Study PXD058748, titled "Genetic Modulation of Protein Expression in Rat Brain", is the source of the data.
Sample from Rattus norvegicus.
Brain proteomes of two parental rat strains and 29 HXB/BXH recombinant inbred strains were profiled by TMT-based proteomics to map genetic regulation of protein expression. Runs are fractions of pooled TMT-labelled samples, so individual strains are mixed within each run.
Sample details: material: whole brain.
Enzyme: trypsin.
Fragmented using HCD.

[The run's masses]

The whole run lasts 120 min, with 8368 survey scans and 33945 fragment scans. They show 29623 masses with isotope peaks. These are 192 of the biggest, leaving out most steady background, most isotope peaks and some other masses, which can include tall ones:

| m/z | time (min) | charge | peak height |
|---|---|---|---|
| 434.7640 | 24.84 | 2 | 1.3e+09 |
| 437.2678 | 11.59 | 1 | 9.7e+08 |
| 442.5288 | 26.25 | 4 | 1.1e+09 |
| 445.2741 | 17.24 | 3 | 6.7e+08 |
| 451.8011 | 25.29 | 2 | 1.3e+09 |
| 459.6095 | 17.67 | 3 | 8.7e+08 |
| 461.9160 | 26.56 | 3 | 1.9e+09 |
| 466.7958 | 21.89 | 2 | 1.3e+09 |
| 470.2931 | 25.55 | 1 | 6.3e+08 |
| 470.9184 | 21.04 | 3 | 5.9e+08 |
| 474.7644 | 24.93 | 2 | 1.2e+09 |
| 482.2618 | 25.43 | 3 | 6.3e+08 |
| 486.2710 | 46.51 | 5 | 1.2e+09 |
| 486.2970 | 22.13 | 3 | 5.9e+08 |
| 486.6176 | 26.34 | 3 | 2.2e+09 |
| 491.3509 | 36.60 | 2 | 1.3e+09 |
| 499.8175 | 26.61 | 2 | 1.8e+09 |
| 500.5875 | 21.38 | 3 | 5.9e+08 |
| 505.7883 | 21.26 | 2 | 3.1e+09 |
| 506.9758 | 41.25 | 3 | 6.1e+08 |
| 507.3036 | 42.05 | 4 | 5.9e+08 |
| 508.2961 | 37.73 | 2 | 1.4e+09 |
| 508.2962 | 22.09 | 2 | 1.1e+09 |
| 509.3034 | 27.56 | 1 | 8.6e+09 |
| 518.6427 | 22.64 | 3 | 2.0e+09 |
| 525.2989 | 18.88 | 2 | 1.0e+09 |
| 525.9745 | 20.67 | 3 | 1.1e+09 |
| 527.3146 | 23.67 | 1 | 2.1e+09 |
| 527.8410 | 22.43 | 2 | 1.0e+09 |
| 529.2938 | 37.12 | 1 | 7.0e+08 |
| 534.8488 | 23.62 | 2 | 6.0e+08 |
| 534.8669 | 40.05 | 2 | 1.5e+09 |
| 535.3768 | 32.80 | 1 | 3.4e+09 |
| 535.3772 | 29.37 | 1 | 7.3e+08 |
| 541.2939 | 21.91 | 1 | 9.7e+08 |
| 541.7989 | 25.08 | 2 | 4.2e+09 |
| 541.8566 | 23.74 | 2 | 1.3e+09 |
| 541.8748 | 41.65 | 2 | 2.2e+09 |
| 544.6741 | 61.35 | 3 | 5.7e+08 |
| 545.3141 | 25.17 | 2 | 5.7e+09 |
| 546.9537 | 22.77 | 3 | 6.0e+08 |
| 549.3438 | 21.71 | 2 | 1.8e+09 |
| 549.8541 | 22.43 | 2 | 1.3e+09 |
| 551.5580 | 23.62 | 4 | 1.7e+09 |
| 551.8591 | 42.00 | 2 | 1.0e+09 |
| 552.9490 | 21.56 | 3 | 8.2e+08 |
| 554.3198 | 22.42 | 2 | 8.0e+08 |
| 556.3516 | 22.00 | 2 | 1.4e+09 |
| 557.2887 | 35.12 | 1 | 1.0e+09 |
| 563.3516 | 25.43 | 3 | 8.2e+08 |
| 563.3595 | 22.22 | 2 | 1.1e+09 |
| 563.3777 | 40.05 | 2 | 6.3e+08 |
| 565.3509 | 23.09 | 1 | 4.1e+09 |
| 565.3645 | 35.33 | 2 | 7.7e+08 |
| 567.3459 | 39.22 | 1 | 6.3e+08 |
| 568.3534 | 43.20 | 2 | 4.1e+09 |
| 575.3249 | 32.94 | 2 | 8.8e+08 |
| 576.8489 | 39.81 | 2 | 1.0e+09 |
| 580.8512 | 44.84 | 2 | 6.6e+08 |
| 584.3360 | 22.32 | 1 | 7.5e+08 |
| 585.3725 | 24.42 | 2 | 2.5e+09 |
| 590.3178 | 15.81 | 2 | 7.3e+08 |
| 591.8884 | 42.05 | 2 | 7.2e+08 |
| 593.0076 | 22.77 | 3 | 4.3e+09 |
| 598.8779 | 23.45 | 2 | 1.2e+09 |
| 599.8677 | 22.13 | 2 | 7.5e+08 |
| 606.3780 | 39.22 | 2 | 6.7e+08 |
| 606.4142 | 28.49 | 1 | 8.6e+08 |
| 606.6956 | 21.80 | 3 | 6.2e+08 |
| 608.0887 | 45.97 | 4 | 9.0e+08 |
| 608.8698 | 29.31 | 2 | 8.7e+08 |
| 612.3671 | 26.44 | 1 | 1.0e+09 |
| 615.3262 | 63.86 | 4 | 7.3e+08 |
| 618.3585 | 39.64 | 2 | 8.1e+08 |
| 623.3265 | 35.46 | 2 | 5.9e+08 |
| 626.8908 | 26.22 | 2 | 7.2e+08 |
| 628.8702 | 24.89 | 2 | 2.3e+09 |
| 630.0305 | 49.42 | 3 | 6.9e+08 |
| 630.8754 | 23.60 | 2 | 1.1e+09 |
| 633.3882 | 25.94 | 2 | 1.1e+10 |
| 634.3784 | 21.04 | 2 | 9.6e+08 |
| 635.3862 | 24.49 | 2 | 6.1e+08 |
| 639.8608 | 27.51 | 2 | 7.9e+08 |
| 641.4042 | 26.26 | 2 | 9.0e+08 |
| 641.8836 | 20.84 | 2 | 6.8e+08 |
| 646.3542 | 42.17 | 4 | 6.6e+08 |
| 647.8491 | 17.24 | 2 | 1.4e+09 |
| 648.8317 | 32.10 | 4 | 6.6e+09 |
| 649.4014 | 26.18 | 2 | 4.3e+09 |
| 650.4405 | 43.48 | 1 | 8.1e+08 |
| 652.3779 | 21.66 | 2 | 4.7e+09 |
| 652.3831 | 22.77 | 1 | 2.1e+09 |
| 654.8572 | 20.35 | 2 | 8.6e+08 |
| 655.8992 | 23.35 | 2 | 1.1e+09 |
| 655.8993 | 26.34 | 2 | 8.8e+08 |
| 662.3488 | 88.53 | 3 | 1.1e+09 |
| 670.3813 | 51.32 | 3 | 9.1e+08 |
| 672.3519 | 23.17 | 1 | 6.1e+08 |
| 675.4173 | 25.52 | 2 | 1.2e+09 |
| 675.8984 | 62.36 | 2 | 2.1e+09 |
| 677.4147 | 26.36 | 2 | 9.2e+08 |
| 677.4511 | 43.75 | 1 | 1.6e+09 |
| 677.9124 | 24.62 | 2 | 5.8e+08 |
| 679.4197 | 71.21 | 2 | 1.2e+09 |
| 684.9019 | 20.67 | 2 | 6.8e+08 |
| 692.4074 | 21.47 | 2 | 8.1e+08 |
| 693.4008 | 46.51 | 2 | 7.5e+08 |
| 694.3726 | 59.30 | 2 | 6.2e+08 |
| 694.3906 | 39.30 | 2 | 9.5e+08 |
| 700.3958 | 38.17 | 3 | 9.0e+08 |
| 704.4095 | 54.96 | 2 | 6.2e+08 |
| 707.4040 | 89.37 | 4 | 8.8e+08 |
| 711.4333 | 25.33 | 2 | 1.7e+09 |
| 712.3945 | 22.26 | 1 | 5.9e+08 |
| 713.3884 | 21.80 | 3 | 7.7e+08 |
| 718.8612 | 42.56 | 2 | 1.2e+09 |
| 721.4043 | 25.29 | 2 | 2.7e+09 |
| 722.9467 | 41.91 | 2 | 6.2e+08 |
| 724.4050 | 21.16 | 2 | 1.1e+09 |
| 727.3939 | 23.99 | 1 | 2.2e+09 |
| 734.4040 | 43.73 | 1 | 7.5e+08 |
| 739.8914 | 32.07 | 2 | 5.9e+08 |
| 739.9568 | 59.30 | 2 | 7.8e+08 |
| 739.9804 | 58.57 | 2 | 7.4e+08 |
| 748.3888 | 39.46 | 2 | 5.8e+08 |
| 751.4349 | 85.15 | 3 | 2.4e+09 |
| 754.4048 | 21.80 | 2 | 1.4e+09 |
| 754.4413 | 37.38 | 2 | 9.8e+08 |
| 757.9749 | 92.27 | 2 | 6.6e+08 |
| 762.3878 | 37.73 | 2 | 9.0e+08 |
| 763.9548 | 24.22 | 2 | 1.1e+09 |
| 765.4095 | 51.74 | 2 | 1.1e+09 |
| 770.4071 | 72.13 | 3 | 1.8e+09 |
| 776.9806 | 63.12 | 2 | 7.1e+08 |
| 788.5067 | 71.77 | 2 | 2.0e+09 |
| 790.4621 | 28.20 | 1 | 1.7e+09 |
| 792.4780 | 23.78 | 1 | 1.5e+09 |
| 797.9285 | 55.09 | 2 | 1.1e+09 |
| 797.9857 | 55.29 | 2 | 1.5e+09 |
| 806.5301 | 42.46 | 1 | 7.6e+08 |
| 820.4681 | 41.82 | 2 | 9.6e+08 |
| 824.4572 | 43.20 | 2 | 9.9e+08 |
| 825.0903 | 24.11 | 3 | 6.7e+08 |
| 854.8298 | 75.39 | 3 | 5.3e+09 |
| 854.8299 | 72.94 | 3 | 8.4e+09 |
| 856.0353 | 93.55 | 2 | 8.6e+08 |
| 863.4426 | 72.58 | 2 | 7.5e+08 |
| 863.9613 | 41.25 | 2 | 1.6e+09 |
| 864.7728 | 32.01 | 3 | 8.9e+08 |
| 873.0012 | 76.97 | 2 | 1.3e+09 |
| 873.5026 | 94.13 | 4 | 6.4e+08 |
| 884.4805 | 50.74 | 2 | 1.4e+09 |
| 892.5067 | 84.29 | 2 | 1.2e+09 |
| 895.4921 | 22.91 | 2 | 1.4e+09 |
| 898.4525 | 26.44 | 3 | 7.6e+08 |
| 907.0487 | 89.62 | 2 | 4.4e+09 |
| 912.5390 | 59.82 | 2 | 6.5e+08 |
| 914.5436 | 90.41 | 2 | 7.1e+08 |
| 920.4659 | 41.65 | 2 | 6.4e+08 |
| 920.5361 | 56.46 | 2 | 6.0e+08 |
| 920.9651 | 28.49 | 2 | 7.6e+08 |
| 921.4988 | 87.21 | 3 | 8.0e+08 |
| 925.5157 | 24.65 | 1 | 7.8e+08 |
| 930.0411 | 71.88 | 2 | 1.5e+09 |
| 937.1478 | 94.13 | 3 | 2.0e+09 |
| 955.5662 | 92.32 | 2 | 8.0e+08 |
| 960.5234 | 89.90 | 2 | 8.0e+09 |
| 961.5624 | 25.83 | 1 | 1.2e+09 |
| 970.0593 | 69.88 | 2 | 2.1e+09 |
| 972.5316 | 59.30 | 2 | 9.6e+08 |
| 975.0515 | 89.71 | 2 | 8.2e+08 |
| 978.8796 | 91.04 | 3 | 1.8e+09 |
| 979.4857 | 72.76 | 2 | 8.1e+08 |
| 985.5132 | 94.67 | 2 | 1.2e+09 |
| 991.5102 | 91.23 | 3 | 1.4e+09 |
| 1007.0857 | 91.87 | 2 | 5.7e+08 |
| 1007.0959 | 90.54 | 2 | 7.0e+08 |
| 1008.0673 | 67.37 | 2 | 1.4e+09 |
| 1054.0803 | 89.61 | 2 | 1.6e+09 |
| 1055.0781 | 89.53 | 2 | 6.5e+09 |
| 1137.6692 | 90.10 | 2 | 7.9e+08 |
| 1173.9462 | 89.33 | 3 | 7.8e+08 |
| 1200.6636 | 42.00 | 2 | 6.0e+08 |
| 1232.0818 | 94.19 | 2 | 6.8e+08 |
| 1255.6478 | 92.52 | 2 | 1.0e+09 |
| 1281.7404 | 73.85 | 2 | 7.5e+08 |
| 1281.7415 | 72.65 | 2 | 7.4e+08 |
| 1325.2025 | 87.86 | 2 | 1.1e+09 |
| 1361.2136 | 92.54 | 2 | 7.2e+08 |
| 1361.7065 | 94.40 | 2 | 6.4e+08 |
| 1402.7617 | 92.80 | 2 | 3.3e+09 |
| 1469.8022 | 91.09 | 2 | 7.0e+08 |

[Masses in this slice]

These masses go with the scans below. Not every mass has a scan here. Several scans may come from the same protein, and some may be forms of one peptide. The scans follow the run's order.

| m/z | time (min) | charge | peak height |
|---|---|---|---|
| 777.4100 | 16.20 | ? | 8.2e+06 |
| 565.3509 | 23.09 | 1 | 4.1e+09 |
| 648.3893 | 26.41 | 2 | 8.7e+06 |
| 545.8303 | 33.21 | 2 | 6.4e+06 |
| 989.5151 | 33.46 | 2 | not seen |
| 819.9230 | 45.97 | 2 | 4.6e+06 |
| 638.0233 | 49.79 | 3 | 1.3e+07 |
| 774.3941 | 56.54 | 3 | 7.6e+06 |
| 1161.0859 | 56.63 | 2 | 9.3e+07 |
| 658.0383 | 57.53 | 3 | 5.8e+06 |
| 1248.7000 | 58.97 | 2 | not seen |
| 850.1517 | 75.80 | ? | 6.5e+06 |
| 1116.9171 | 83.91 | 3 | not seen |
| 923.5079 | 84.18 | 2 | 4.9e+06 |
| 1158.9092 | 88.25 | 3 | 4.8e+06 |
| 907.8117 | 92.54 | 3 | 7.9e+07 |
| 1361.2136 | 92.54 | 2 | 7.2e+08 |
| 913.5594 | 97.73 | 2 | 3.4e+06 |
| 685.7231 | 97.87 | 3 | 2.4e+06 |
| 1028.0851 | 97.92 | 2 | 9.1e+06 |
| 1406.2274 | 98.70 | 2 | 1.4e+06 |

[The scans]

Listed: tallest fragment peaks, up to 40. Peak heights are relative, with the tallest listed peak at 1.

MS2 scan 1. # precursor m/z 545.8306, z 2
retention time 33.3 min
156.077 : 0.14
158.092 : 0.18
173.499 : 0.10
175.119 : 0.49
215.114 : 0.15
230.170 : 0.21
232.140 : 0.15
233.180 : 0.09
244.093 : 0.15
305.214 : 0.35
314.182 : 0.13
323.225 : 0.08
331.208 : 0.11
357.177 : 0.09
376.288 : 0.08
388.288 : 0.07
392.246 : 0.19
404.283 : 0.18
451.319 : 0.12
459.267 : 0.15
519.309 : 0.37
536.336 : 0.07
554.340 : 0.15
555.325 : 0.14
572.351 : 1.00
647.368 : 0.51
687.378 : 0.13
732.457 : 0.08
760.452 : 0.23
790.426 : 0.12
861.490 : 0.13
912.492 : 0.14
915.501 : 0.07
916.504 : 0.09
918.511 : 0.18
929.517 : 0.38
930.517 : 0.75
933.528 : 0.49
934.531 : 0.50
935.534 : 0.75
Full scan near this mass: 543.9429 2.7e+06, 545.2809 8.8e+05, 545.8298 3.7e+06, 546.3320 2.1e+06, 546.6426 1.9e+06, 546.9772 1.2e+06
Peptide: (tmtpro)-VDQIVGR (almost certain, 98%)
Explained peaks: {"158.092": "y1-17", "175.119": "y1", "215.114": "y2-17", "232.140": "y2", "244.093": "int. DQ", "305.214": "whole tag", "314.182": "y3-17", "331.208": "y3", "357.177": "int. DQI", "376.288": "a1", "404.283": "b1", "519.309": "b2", "555.325": "y5-17", "572.351": "y5", "647.368": "b3", "687.378": "y6", "732.457": "a4", "760.452": "b4"}

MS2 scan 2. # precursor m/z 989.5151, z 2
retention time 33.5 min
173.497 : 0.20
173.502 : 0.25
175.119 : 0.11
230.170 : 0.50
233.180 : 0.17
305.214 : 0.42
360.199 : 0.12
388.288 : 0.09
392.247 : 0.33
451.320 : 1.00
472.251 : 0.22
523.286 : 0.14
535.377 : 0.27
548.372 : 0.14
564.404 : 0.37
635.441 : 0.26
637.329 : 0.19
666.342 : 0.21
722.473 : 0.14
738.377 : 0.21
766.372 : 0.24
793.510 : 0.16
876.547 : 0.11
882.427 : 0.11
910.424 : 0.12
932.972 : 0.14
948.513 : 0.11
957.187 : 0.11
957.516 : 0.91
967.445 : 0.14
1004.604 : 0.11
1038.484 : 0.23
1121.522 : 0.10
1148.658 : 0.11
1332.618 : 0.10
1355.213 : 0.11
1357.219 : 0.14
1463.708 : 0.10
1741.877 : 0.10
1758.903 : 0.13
Peptide: (tmtpro)-SMNEGSGAM(ox)ASALK(tmtpro) (almost certain, 99%)
Explained peaks: {"305.214": "whole tag", "392.247": "b1", "451.320": "y1", "523.286": "b2", "564.404": "y2", "635.441": "y3", "637.329": "b3", "722.473": "y4", "738.377": "a4", "766.372": "b4", "793.510": "y5", "876.547": "y6-64", "882.427": "a6", "910.424": "b6", "957.516": "p-64^2+", "967.445": "b7", "1004.604": "y8-64", "1038.484": "b8", "1121.522": "b9-64", "1148.658": "y10-64", "1463.708": "b13-64"}

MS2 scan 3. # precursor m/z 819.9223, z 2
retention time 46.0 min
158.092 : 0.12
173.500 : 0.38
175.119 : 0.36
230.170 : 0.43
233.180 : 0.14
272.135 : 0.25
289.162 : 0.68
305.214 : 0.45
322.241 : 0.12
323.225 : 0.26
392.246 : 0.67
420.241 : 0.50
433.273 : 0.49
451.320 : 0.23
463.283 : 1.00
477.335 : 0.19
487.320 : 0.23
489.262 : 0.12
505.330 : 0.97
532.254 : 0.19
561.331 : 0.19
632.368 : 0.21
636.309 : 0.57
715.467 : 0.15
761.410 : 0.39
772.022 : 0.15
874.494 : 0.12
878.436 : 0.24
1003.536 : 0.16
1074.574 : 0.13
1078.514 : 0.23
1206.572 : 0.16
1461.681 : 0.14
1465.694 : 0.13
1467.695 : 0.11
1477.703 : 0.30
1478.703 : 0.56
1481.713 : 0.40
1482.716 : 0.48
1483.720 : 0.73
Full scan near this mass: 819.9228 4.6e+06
Peptide: (tmtpro)-QQAELEAFENR (almost certain, 99%)
Explained peaks: {"158.092": "y1-17", "175.119": "y1", "272.135": "y2-17", "289.162": "y2", "305.214": "whole tag", "433.273": "b1", "561.331": "b2", "632.368": "b3", "636.309": "y5", "761.410": "b4", "874.494": "b5", "878.436": "y7", "1003.536": "b6", "1074.574": "b7", "1078.514": "y9", "1206.572": "y10"}

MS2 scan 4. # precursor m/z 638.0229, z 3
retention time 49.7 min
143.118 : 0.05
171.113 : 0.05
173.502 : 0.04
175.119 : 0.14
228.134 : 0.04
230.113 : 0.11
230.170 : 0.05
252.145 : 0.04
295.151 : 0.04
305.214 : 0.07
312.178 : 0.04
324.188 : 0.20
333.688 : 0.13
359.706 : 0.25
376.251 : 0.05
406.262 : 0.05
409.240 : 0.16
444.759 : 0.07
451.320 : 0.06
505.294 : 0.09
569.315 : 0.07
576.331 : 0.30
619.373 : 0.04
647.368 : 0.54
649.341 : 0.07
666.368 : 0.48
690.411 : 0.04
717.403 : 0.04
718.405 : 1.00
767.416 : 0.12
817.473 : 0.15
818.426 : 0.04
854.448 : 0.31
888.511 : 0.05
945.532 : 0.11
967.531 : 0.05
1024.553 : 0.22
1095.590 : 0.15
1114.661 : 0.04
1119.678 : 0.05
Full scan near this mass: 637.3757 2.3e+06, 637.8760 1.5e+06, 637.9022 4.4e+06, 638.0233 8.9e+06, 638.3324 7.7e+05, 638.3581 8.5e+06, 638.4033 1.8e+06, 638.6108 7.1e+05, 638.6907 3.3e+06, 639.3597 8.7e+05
Peptide: (tmtpro)-AEAAAVAGLSTPGSLHR (almost certain, 99%)
Explained peaks: {"143.118": "int. AV-28", "171.113": "int. AV", "175.119": "y1", "228.134": "int. VAG", "295.151": "y2-17", "305.214": "whole tag", "312.178": "y2", "333.688": "y6^2+", "376.251": "b1", "505.294": "b2", "569.315": "y5", "576.331": "b3", "619.373": "a4", "647.368": "b4", "649.341": "y6-17", "666.368": "y6", "690.411": "a5", "718.405": "b5", "767.416": "y7", "817.473": "b6", "854.448": "y8", "888.511": "b7", "945.532": "b8", "967.531": "y9", "1024.553": "y10", "1095.590": "y11"}

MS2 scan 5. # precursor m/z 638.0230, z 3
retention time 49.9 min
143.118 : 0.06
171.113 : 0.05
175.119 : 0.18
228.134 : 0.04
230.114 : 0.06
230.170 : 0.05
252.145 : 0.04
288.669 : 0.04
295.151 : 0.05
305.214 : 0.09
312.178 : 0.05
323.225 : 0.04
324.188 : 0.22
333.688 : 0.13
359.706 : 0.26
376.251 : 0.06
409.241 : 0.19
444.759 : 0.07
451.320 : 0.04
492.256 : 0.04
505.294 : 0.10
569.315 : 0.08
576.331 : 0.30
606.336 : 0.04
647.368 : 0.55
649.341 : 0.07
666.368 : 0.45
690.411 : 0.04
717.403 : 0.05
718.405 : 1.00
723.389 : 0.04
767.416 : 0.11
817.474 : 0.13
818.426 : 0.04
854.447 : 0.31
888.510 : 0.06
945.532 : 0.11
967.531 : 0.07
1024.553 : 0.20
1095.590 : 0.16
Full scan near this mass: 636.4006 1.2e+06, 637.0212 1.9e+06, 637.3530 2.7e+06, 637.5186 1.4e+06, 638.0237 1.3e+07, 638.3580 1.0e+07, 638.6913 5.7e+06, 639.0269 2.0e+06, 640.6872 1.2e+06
Same precursor as scan 4 and at about the same time. The peaks in common include that scan's y5, y6, y6^2+, y7, y8, y9, y10 and y11.
Peptide: (tmtpro)-AEAAAVAGLSTPGSLHR (almost certain, 99%)
Explained peaks: {"143.118": "int. AV-28", "171.113": "int. AV", "175.119": "y1", "228.134": "int. VAG", "295.151": "y2-17", "305.214": "whole tag", "312.178": "y2", "333.688": "y6^2+", "376.251": "b1", "492.256": "int. PGSLH", "505.294": "b2", "569.315": "y5", "576.331": "b3", "647.368": "b4", "649.341": "y6-17", "666.368": "y6", "690.411": "a5", "718.405": "b5", "767.416": "y7", "817.474": "b6", "854.447": "y8", "888.510": "b7", "945.532": "b8", "967.531": "y9", "1024.553": "y10", "1095.590": "y11"}

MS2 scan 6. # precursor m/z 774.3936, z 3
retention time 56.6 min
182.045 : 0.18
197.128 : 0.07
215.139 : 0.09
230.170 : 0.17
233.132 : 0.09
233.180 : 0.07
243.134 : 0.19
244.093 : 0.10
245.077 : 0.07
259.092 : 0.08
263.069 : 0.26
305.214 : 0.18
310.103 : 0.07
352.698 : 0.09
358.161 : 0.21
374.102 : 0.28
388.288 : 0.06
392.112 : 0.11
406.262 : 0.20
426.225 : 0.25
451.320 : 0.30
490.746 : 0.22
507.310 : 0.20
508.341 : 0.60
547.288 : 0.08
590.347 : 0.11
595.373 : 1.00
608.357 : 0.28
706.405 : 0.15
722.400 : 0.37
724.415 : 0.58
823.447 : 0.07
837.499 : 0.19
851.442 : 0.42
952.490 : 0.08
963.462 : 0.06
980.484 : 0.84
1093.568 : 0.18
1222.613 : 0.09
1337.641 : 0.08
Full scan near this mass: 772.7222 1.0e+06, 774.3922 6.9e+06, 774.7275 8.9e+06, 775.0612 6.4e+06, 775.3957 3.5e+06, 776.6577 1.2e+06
Peptide: (tmtpro)-TTTNEELEDM(ox)LESGK(tmtpro) (almost certain, 99%)
Explained peaks: {"215.139": "int. EL-28", "243.134": "int. EL", "244.093": "int. NE", "245.077": "int. ED", "259.092": "int. EE", "263.069": "int. DM(ox)", "305.214": "whole tag", "358.161": "int. LED", "374.102": "int. EDM(ox)-18", "392.112": "int. EDM(ox)", "406.262": "b1", "451.320": "y1", "507.310": "b2", "508.341": "y2", "590.347": "b3-18", "595.373": "y3", "608.357": "b3", "706.405": "y4-18", "722.400": "b4", "724.415": "y4", "823.447": "a5", "837.499": "y5", "851.442": "b5", "952.490": "a6", "963.462": "b6-17", "980.484": "b6", "1093.568": "b7", "1222.613": "b8", "1337.641": "b9"}

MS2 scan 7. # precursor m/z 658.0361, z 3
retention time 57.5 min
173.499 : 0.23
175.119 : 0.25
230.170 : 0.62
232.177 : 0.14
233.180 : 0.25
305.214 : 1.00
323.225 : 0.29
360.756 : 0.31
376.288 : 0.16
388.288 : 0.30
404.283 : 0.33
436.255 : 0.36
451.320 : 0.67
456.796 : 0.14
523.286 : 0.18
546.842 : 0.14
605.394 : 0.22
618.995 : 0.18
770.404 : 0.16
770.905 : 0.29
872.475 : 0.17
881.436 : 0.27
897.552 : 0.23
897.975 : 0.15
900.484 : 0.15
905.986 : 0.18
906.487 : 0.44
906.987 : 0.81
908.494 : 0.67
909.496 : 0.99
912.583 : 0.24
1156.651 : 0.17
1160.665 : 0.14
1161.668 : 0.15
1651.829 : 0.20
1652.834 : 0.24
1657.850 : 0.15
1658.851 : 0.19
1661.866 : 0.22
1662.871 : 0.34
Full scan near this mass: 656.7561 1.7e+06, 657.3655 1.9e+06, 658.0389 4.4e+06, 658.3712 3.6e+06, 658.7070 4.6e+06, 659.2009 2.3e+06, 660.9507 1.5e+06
Peptide: (tmtpro)-MSTQELEELRK(tmtpro) (highly likely, 90%)
Explained peaks: {"305.214": "whole tag", "360.756": "y3^2+", "436.255": "b1", "451.320": "y1", "523.286": "b2", "881.436": "b5"}

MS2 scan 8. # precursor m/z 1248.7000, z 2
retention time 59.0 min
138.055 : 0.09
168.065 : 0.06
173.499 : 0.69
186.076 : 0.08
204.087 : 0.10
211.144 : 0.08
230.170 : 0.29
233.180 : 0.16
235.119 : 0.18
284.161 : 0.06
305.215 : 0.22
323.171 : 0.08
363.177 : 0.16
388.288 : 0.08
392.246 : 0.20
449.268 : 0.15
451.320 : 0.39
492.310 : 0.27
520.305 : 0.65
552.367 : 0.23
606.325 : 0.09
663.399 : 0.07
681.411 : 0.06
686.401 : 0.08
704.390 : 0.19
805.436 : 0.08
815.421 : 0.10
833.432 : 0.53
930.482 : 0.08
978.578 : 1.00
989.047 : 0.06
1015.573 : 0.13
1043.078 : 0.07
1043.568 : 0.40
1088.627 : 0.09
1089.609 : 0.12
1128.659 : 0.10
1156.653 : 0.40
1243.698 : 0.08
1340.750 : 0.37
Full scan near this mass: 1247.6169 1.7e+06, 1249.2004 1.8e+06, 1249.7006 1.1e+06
Peptide: (tmtpro)-SGAPSEPLLPHQPSLETK(tmtpro) (almost certain, 99%)
Explained peaks: {"211.144": "int. PL", "235.119": "int. PH", "305.215": "whole tag", "363.177": "int. PHQ", "392.246": "b1", "449.268": "b2", "451.320": "y1", "492.310": "a3", "520.305": "b3", "552.367": "y2", "663.399": "y3-18", "681.411": "y3", "686.401": "int. PLLPHQ", "704.390": "b5", "805.436": "a6", "815.421": "b6-18", "833.432": "b6", "930.482": "b7", "978.578": "y6", "989.047": "y15^2+", "1015.573": "y16-18^2+", "1043.568": "b8", "1088.627": "y7-18", "1089.609": "y7-17", "1128.659": "a9", "1156.653": "b9", "1243.698": "y8", "1340.750": "y9"}

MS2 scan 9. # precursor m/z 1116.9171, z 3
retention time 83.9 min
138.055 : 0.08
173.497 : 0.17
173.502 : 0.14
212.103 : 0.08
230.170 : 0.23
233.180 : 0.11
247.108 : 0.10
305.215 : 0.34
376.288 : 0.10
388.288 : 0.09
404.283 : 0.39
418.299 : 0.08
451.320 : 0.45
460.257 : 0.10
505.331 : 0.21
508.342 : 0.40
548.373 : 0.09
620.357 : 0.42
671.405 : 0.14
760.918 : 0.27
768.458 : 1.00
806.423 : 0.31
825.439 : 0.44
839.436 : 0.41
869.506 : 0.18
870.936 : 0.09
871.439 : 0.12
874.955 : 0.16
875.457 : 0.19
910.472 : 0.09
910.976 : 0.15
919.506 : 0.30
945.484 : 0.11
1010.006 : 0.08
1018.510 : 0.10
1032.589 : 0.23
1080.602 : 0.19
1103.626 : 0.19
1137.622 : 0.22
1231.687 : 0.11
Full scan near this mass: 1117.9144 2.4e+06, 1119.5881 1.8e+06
Peptide: (tmtpro)-VTNGELLAQYM(ox)AEAASELGPNTPYGK(tmtpro) (highly likely, 90%)
Explained peaks: {"305.215": "whole tag", "376.288": "a1", "404.283": "b1", "451.320": "y1", "505.331": "b2", "508.342": "y2", "671.405": "y3", "768.458": "y4", "869.506": "y5", "1080.602": "y7", "1137.622": "y8"}

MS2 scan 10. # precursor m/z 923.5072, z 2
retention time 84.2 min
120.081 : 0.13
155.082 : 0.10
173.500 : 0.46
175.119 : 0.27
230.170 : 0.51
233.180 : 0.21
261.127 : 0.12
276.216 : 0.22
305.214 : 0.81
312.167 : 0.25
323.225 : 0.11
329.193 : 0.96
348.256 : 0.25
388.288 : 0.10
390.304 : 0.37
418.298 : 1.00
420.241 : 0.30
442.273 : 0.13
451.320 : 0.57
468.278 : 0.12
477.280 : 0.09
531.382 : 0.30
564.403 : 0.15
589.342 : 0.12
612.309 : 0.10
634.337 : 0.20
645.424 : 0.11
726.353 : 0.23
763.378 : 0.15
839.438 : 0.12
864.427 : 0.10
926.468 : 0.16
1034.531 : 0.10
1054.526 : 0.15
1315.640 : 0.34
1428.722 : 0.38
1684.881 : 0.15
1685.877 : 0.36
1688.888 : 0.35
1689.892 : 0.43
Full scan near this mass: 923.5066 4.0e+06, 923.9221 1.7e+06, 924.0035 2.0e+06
Peptide: (tmtpro)-LLGGFQSLGGPGEPGR (almost certain, 99%)
Explained peaks: {"120.081": "Imm-F", "155.082": "int. GP", "175.119": "y1", "305.214": "whole tag", "312.167": "y3-17", "329.193": "y3", "390.304": "a1", "418.298": "b1", "531.382": "b2", "612.309": "y6", "645.424": "b4", "726.353": "y8", "839.438": "y9", "926.468": "y10", "1054.526": "y11", "1315.640": "y14", "1428.722": "y15"}

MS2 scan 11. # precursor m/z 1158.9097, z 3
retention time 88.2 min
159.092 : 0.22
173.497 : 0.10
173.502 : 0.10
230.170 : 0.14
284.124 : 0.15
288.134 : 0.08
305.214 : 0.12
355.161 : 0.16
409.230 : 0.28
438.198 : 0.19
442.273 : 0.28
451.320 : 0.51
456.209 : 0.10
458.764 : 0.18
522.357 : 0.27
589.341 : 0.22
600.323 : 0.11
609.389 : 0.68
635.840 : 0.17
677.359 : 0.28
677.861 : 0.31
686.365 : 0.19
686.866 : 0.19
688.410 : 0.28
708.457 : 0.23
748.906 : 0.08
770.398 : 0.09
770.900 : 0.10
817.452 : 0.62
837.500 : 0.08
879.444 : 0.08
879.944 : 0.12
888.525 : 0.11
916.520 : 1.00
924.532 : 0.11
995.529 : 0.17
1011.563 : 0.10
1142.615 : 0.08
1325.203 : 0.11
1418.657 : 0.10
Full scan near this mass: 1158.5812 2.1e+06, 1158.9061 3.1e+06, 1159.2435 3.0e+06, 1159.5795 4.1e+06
Peptide: (tmtpro)-HFVEVPEGATWAEVTVC(cam)SC(cam)SSEVSAK(tmtpro) (almost certain, 99%)
Explained peaks: {"159.092": "Imm-W", "284.124": "int. PEG", "288.134": "int. TW", "305.214": "whole tag", "355.161": "int. PEGA", "409.230": "b4^2+", "442.273": "b1", "451.320": "y1", "456.209": "int. PEGAT", "458.764": "b5^2+", "522.357": "y2", "589.341": "b2", "600.323": "b8^2+", "609.389": "y3", "635.840": "b9^2+", "677.359": "b10-18^2+", "677.861": "b10-18^2+ isotope", "686.365": "b10^2+", "686.866": "b10^2+ isotope", "688.410": "b3", "708.457": "y4", "770.398": "b11-18^2+", "770.900": "b11-18^2+ isotope", "817.452": "b4", "837.500": "y5", "879.444": "b13^2+", "879.944": "b13^2+ isotope", "888.525": "a5", "916.520": "b5", "924.532": "y6", "1011.563": "y7", "1142.615": "b7", "1418.657": "y10"}

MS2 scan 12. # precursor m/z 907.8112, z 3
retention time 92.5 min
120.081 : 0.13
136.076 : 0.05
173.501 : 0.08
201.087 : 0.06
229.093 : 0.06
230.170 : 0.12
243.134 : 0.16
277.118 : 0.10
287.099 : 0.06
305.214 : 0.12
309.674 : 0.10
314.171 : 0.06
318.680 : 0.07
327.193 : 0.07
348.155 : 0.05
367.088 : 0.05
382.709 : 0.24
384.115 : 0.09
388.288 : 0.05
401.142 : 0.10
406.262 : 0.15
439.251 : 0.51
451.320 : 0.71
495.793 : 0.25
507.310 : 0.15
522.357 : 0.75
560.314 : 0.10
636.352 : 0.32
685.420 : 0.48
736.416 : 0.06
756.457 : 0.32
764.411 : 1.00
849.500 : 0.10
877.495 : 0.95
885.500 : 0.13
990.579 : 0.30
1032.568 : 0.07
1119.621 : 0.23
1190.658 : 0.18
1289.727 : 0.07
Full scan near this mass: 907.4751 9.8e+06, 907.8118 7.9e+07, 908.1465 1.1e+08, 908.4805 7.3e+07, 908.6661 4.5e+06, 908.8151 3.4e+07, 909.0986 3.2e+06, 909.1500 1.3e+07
Peptide: (tmtpro)-TTEQLIEAVNNGDFEAYAK(tmtpro) (almost certain, 99%)
Explained peaks: {"120.081": "Imm-F", "136.076": "Imm-Y", "201.087": "int. EA", "229.093": "int. NN", "243.134": "int. IE", "277.118": "int. FE", "287.099": "int. NGD", "305.214": "whole tag", "314.171": "int. IEA", "348.155": "int. FEA", "401.142": "int. NNGD", "406.262": "b1", "451.320": "y1", "507.310": "b2", "522.357": "y2", "636.352": "b3", "685.420": "y3", "736.416": "a4", "756.457": "y4", "764.411": "b4", "849.500": "a5", "877.495": "b5", "885.500": "y5", "990.579": "b6", "1032.568": "y6", "1119.621": "b7", "1190.658": "b8", "1289.727": "b9"}

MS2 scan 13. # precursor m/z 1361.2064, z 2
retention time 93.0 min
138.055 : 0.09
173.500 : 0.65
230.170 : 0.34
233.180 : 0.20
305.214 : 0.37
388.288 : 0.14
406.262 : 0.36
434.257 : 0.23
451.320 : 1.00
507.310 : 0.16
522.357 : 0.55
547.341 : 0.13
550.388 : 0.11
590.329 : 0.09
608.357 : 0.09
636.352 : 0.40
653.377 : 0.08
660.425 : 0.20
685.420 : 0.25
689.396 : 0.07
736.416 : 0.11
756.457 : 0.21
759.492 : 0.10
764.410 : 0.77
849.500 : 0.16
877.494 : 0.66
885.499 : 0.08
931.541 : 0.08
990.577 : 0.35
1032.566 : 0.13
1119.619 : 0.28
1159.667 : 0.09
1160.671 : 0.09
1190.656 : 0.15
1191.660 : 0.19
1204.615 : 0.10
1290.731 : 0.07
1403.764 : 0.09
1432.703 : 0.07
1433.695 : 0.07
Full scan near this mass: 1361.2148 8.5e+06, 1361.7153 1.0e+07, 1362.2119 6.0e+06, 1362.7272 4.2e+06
The same neutral mass as scan 12, at another charge and at about the same time. The peaks in common include scan 12's b7, b8, y1, y2, y3, y4, y5 and y6.
Peptide: (tmtpro)-TTEQLIEAVNNGDFEAYAK(tmtpro) (highly likely, 90%)
Explained peaks: {"305.214": "whole tag", "406.262": "b1", "451.320": "y1", "507.310": "b2", "522.357": "y2", "608.357": "a3", "636.352": "b3", "685.420": "y3", "736.416": "a4", "756.457": "y4", "764.410": "b4", "849.500": "a5", "877.494": "b5", "885.499": "y5", "990.577": "b6", "1032.566": "y6", "1119.619": "b7", "1190.656": "b8", "1191.660": "b8 isotope", "1204.615": "y8", "1403.764": "b10", "1432.703": "y10", "1433.695": "y10 isotope"}

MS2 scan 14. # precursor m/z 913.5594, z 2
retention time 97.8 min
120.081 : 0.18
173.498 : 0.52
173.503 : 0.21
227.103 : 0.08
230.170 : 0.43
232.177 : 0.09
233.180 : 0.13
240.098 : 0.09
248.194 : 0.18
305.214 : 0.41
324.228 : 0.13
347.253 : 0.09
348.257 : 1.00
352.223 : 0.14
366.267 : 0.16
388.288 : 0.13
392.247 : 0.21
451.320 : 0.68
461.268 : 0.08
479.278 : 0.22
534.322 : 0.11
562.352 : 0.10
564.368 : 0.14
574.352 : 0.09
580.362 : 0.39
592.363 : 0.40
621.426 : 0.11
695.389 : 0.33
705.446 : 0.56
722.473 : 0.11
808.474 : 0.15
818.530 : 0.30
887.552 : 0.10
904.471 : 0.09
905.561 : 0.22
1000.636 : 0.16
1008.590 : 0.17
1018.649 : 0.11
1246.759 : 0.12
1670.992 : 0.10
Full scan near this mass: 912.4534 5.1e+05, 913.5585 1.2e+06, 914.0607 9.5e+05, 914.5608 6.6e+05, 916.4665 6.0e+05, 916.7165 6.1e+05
Peptide: (tmtpro)-SSILLSLIDEK(tmtpro) (almost certain, 99%)
Explained peaks: {"305.214": "whole tag", "392.247": "b1", "451.320": "y1", "461.268": "b2-18", "479.278": "b2", "562.352": "y2-18", "564.368": "a3", "574.352": "b3-18", "580.362": "y2", "592.363": "b3", "695.389": "y3", "705.446": "b4", "808.474": "y4", "818.530": "b5", "887.552": "b6-18", "905.561": "b6", "1000.636": "b7-18", "1008.590": "y6", "1018.649": "b7", "1246.759": "b9"}

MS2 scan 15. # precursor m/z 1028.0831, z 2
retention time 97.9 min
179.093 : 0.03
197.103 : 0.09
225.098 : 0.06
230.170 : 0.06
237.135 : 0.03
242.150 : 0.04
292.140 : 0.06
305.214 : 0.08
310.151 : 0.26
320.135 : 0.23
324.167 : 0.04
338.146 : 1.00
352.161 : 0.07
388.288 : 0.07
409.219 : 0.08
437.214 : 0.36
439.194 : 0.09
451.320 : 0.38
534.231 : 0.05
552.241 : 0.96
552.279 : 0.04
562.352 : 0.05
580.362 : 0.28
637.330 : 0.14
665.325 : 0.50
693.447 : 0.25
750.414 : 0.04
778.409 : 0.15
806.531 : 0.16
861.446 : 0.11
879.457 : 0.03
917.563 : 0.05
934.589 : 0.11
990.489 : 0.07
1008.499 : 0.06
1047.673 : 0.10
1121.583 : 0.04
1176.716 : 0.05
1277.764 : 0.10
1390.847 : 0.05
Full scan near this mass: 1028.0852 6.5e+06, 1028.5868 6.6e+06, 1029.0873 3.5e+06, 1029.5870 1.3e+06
Peptide: (ac)-ASHVDLLTELQLLEK(tmtpro) (almost certain, 99%)
Explained peaks: {"197.103": "int. SH-28", "225.098": "int. SH", "237.135": "int. HV", "242.150": "int. LQ", "305.214": "whole tag", "310.151": "a3", "320.135": "b3-18", "324.167": "int. SHV", "338.146": "b3", "352.161": "int. HVD", "409.219": "a4", "437.214": "b4", "439.194": "int. SHVD", "451.320": "y1", "534.231": "b5-18", "552.241": "b5", "562.352": "y2-18", "580.362": "y2", "637.330": "a6", "665.325": "b6", "693.447": "y3", "750.414": "a7", "778.409": "b7", "806.531": "y4", "861.446": "b8-18", "879.457": "b8", "917.563": "y5-17", "934.589": "y5", "990.489": "b9-18", "1008.499": "b9", "1047.673": "y6", "1121.583": "b10", "1176.716": "y7", "1277.764": "y8", "1390.847": "y9"}

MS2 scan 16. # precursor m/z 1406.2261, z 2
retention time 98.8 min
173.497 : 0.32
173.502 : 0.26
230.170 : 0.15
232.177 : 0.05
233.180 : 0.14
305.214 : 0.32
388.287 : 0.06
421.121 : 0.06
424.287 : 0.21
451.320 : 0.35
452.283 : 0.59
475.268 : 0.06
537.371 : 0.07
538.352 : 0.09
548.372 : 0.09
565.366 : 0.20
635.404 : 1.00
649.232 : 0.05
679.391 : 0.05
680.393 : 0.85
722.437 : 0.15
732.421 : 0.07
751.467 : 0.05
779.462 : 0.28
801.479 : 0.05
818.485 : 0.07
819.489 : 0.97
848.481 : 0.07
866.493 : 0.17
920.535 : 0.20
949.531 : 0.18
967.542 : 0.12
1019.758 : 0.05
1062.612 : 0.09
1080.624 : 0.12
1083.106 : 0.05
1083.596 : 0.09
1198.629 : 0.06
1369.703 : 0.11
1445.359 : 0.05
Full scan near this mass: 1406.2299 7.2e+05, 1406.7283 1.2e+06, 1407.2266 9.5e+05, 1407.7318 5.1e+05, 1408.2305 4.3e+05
Peptide: (tmtpro)-FIDVSTLC(cam)EMLDYTPSPSK(tmtpro) (almost certain, 99%)
Explained peaks: {"305.214": "whole tag", "421.121": "int. C(cam)EM", "424.287": "a1", "451.320": "y1", "452.283": "b1", "537.371": "a2", "538.352": "y2", "565.366": "b2", "635.404": "y3", "680.393": "b3", "722.437": "y4", "751.467": "a4", "779.462": "b4", "801.479": "y5-18", "819.489": "y5", "848.481": "b5-18", "866.493": "b5", "920.535": "y6", "949.531": "b6-18", "967.542": "b6", "1062.612": "b7-18", "1080.624": "b7", "1083.596": "y7", "1198.629": "y8", "1369.703": "b9"}

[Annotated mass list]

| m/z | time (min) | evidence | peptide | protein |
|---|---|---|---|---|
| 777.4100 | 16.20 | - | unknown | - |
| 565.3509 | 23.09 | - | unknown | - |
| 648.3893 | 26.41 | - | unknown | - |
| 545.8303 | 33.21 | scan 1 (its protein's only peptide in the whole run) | (tmtpro)-VDQIVGR | Kcnq2 (or a close relative) (rests on one peptide) |
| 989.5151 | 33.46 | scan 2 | (tmtpro)-SMNEGSGAM(ox)ASALK(tmtpro) | Mpi |
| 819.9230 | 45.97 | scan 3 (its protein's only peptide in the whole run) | (tmtpro)-QQAELEAFENR | Nfxl1 (rests on one peptide) |
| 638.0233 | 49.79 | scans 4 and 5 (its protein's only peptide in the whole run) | (tmtpro)-AEAAAVAGLSTPGSLHR | Agap2 (rests on one peptide) |
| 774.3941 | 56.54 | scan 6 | (tmtpro)-TTTNEELEDM(ox)LESGK(tmtpro) | Stx1b |
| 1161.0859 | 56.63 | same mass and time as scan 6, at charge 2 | (tmtpro)-TTTNEELEDM(ox)LESGK(tmtpro) | Stx1b |
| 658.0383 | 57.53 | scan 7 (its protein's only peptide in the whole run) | (tmtpro)-MSTQELEELRK(tmtpro) | Tubgcp2 (rests on one peptide) |
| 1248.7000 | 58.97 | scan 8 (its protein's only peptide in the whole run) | (tmtpro)-SGAPSEPLLPHQPSLETK(tmtpro) | Slc4a1 (rests on one peptide) |
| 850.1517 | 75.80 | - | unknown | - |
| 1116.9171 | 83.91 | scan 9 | (tmtpro)-VTNGELLAQYM(ox)AEAASELGPNTPYGK(tmtpro) | Sh3glb2 |
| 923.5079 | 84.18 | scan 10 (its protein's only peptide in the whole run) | (tmtpro)-LLGGFQSLGGPGEPGR | Ankrd34a (rests on one peptide) |
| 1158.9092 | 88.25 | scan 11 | (tmtpro)-HFVEVPEGATWAEVTVC(cam)SC(cam)SSEVSAK(tmtpro) | Tpp2 |
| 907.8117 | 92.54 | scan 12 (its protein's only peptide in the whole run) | (tmtpro)-TTEQLIEAVNNGDFEAYAK(tmtpro) | Camk2b (rests on one peptide) |
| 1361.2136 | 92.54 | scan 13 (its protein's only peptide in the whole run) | (tmtpro)-TTEQLIEAVNNGDFEAYAK(tmtpro) | Camk2b (rests on one peptide) |
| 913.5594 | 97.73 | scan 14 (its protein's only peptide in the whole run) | (tmtpro)-SSILLSLIDEK(tmtpro) | Sacs (rests on one peptide) |
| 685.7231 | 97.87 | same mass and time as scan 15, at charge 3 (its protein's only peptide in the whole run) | (ac)-ASHVDLLTELQLLEK(tmtpro) | Ppp1r16b (rests on one peptide) |
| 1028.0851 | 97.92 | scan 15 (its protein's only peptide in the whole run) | (ac)-ASHVDLLTELQLLEK(tmtpro) | Ppp1r16b (rests on one peptide) |
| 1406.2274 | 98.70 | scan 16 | (tmtpro)-FIDVSTLC(cam)EMLDYTPSPSK(tmtpro) | Mpi |

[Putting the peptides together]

- Scans 2 and 16: 2 peptides of Mannose-6-phosphate isomerase (Mpi, Q68FX1). These scans cover residues 182-195 and 302-320 of its 423 residues.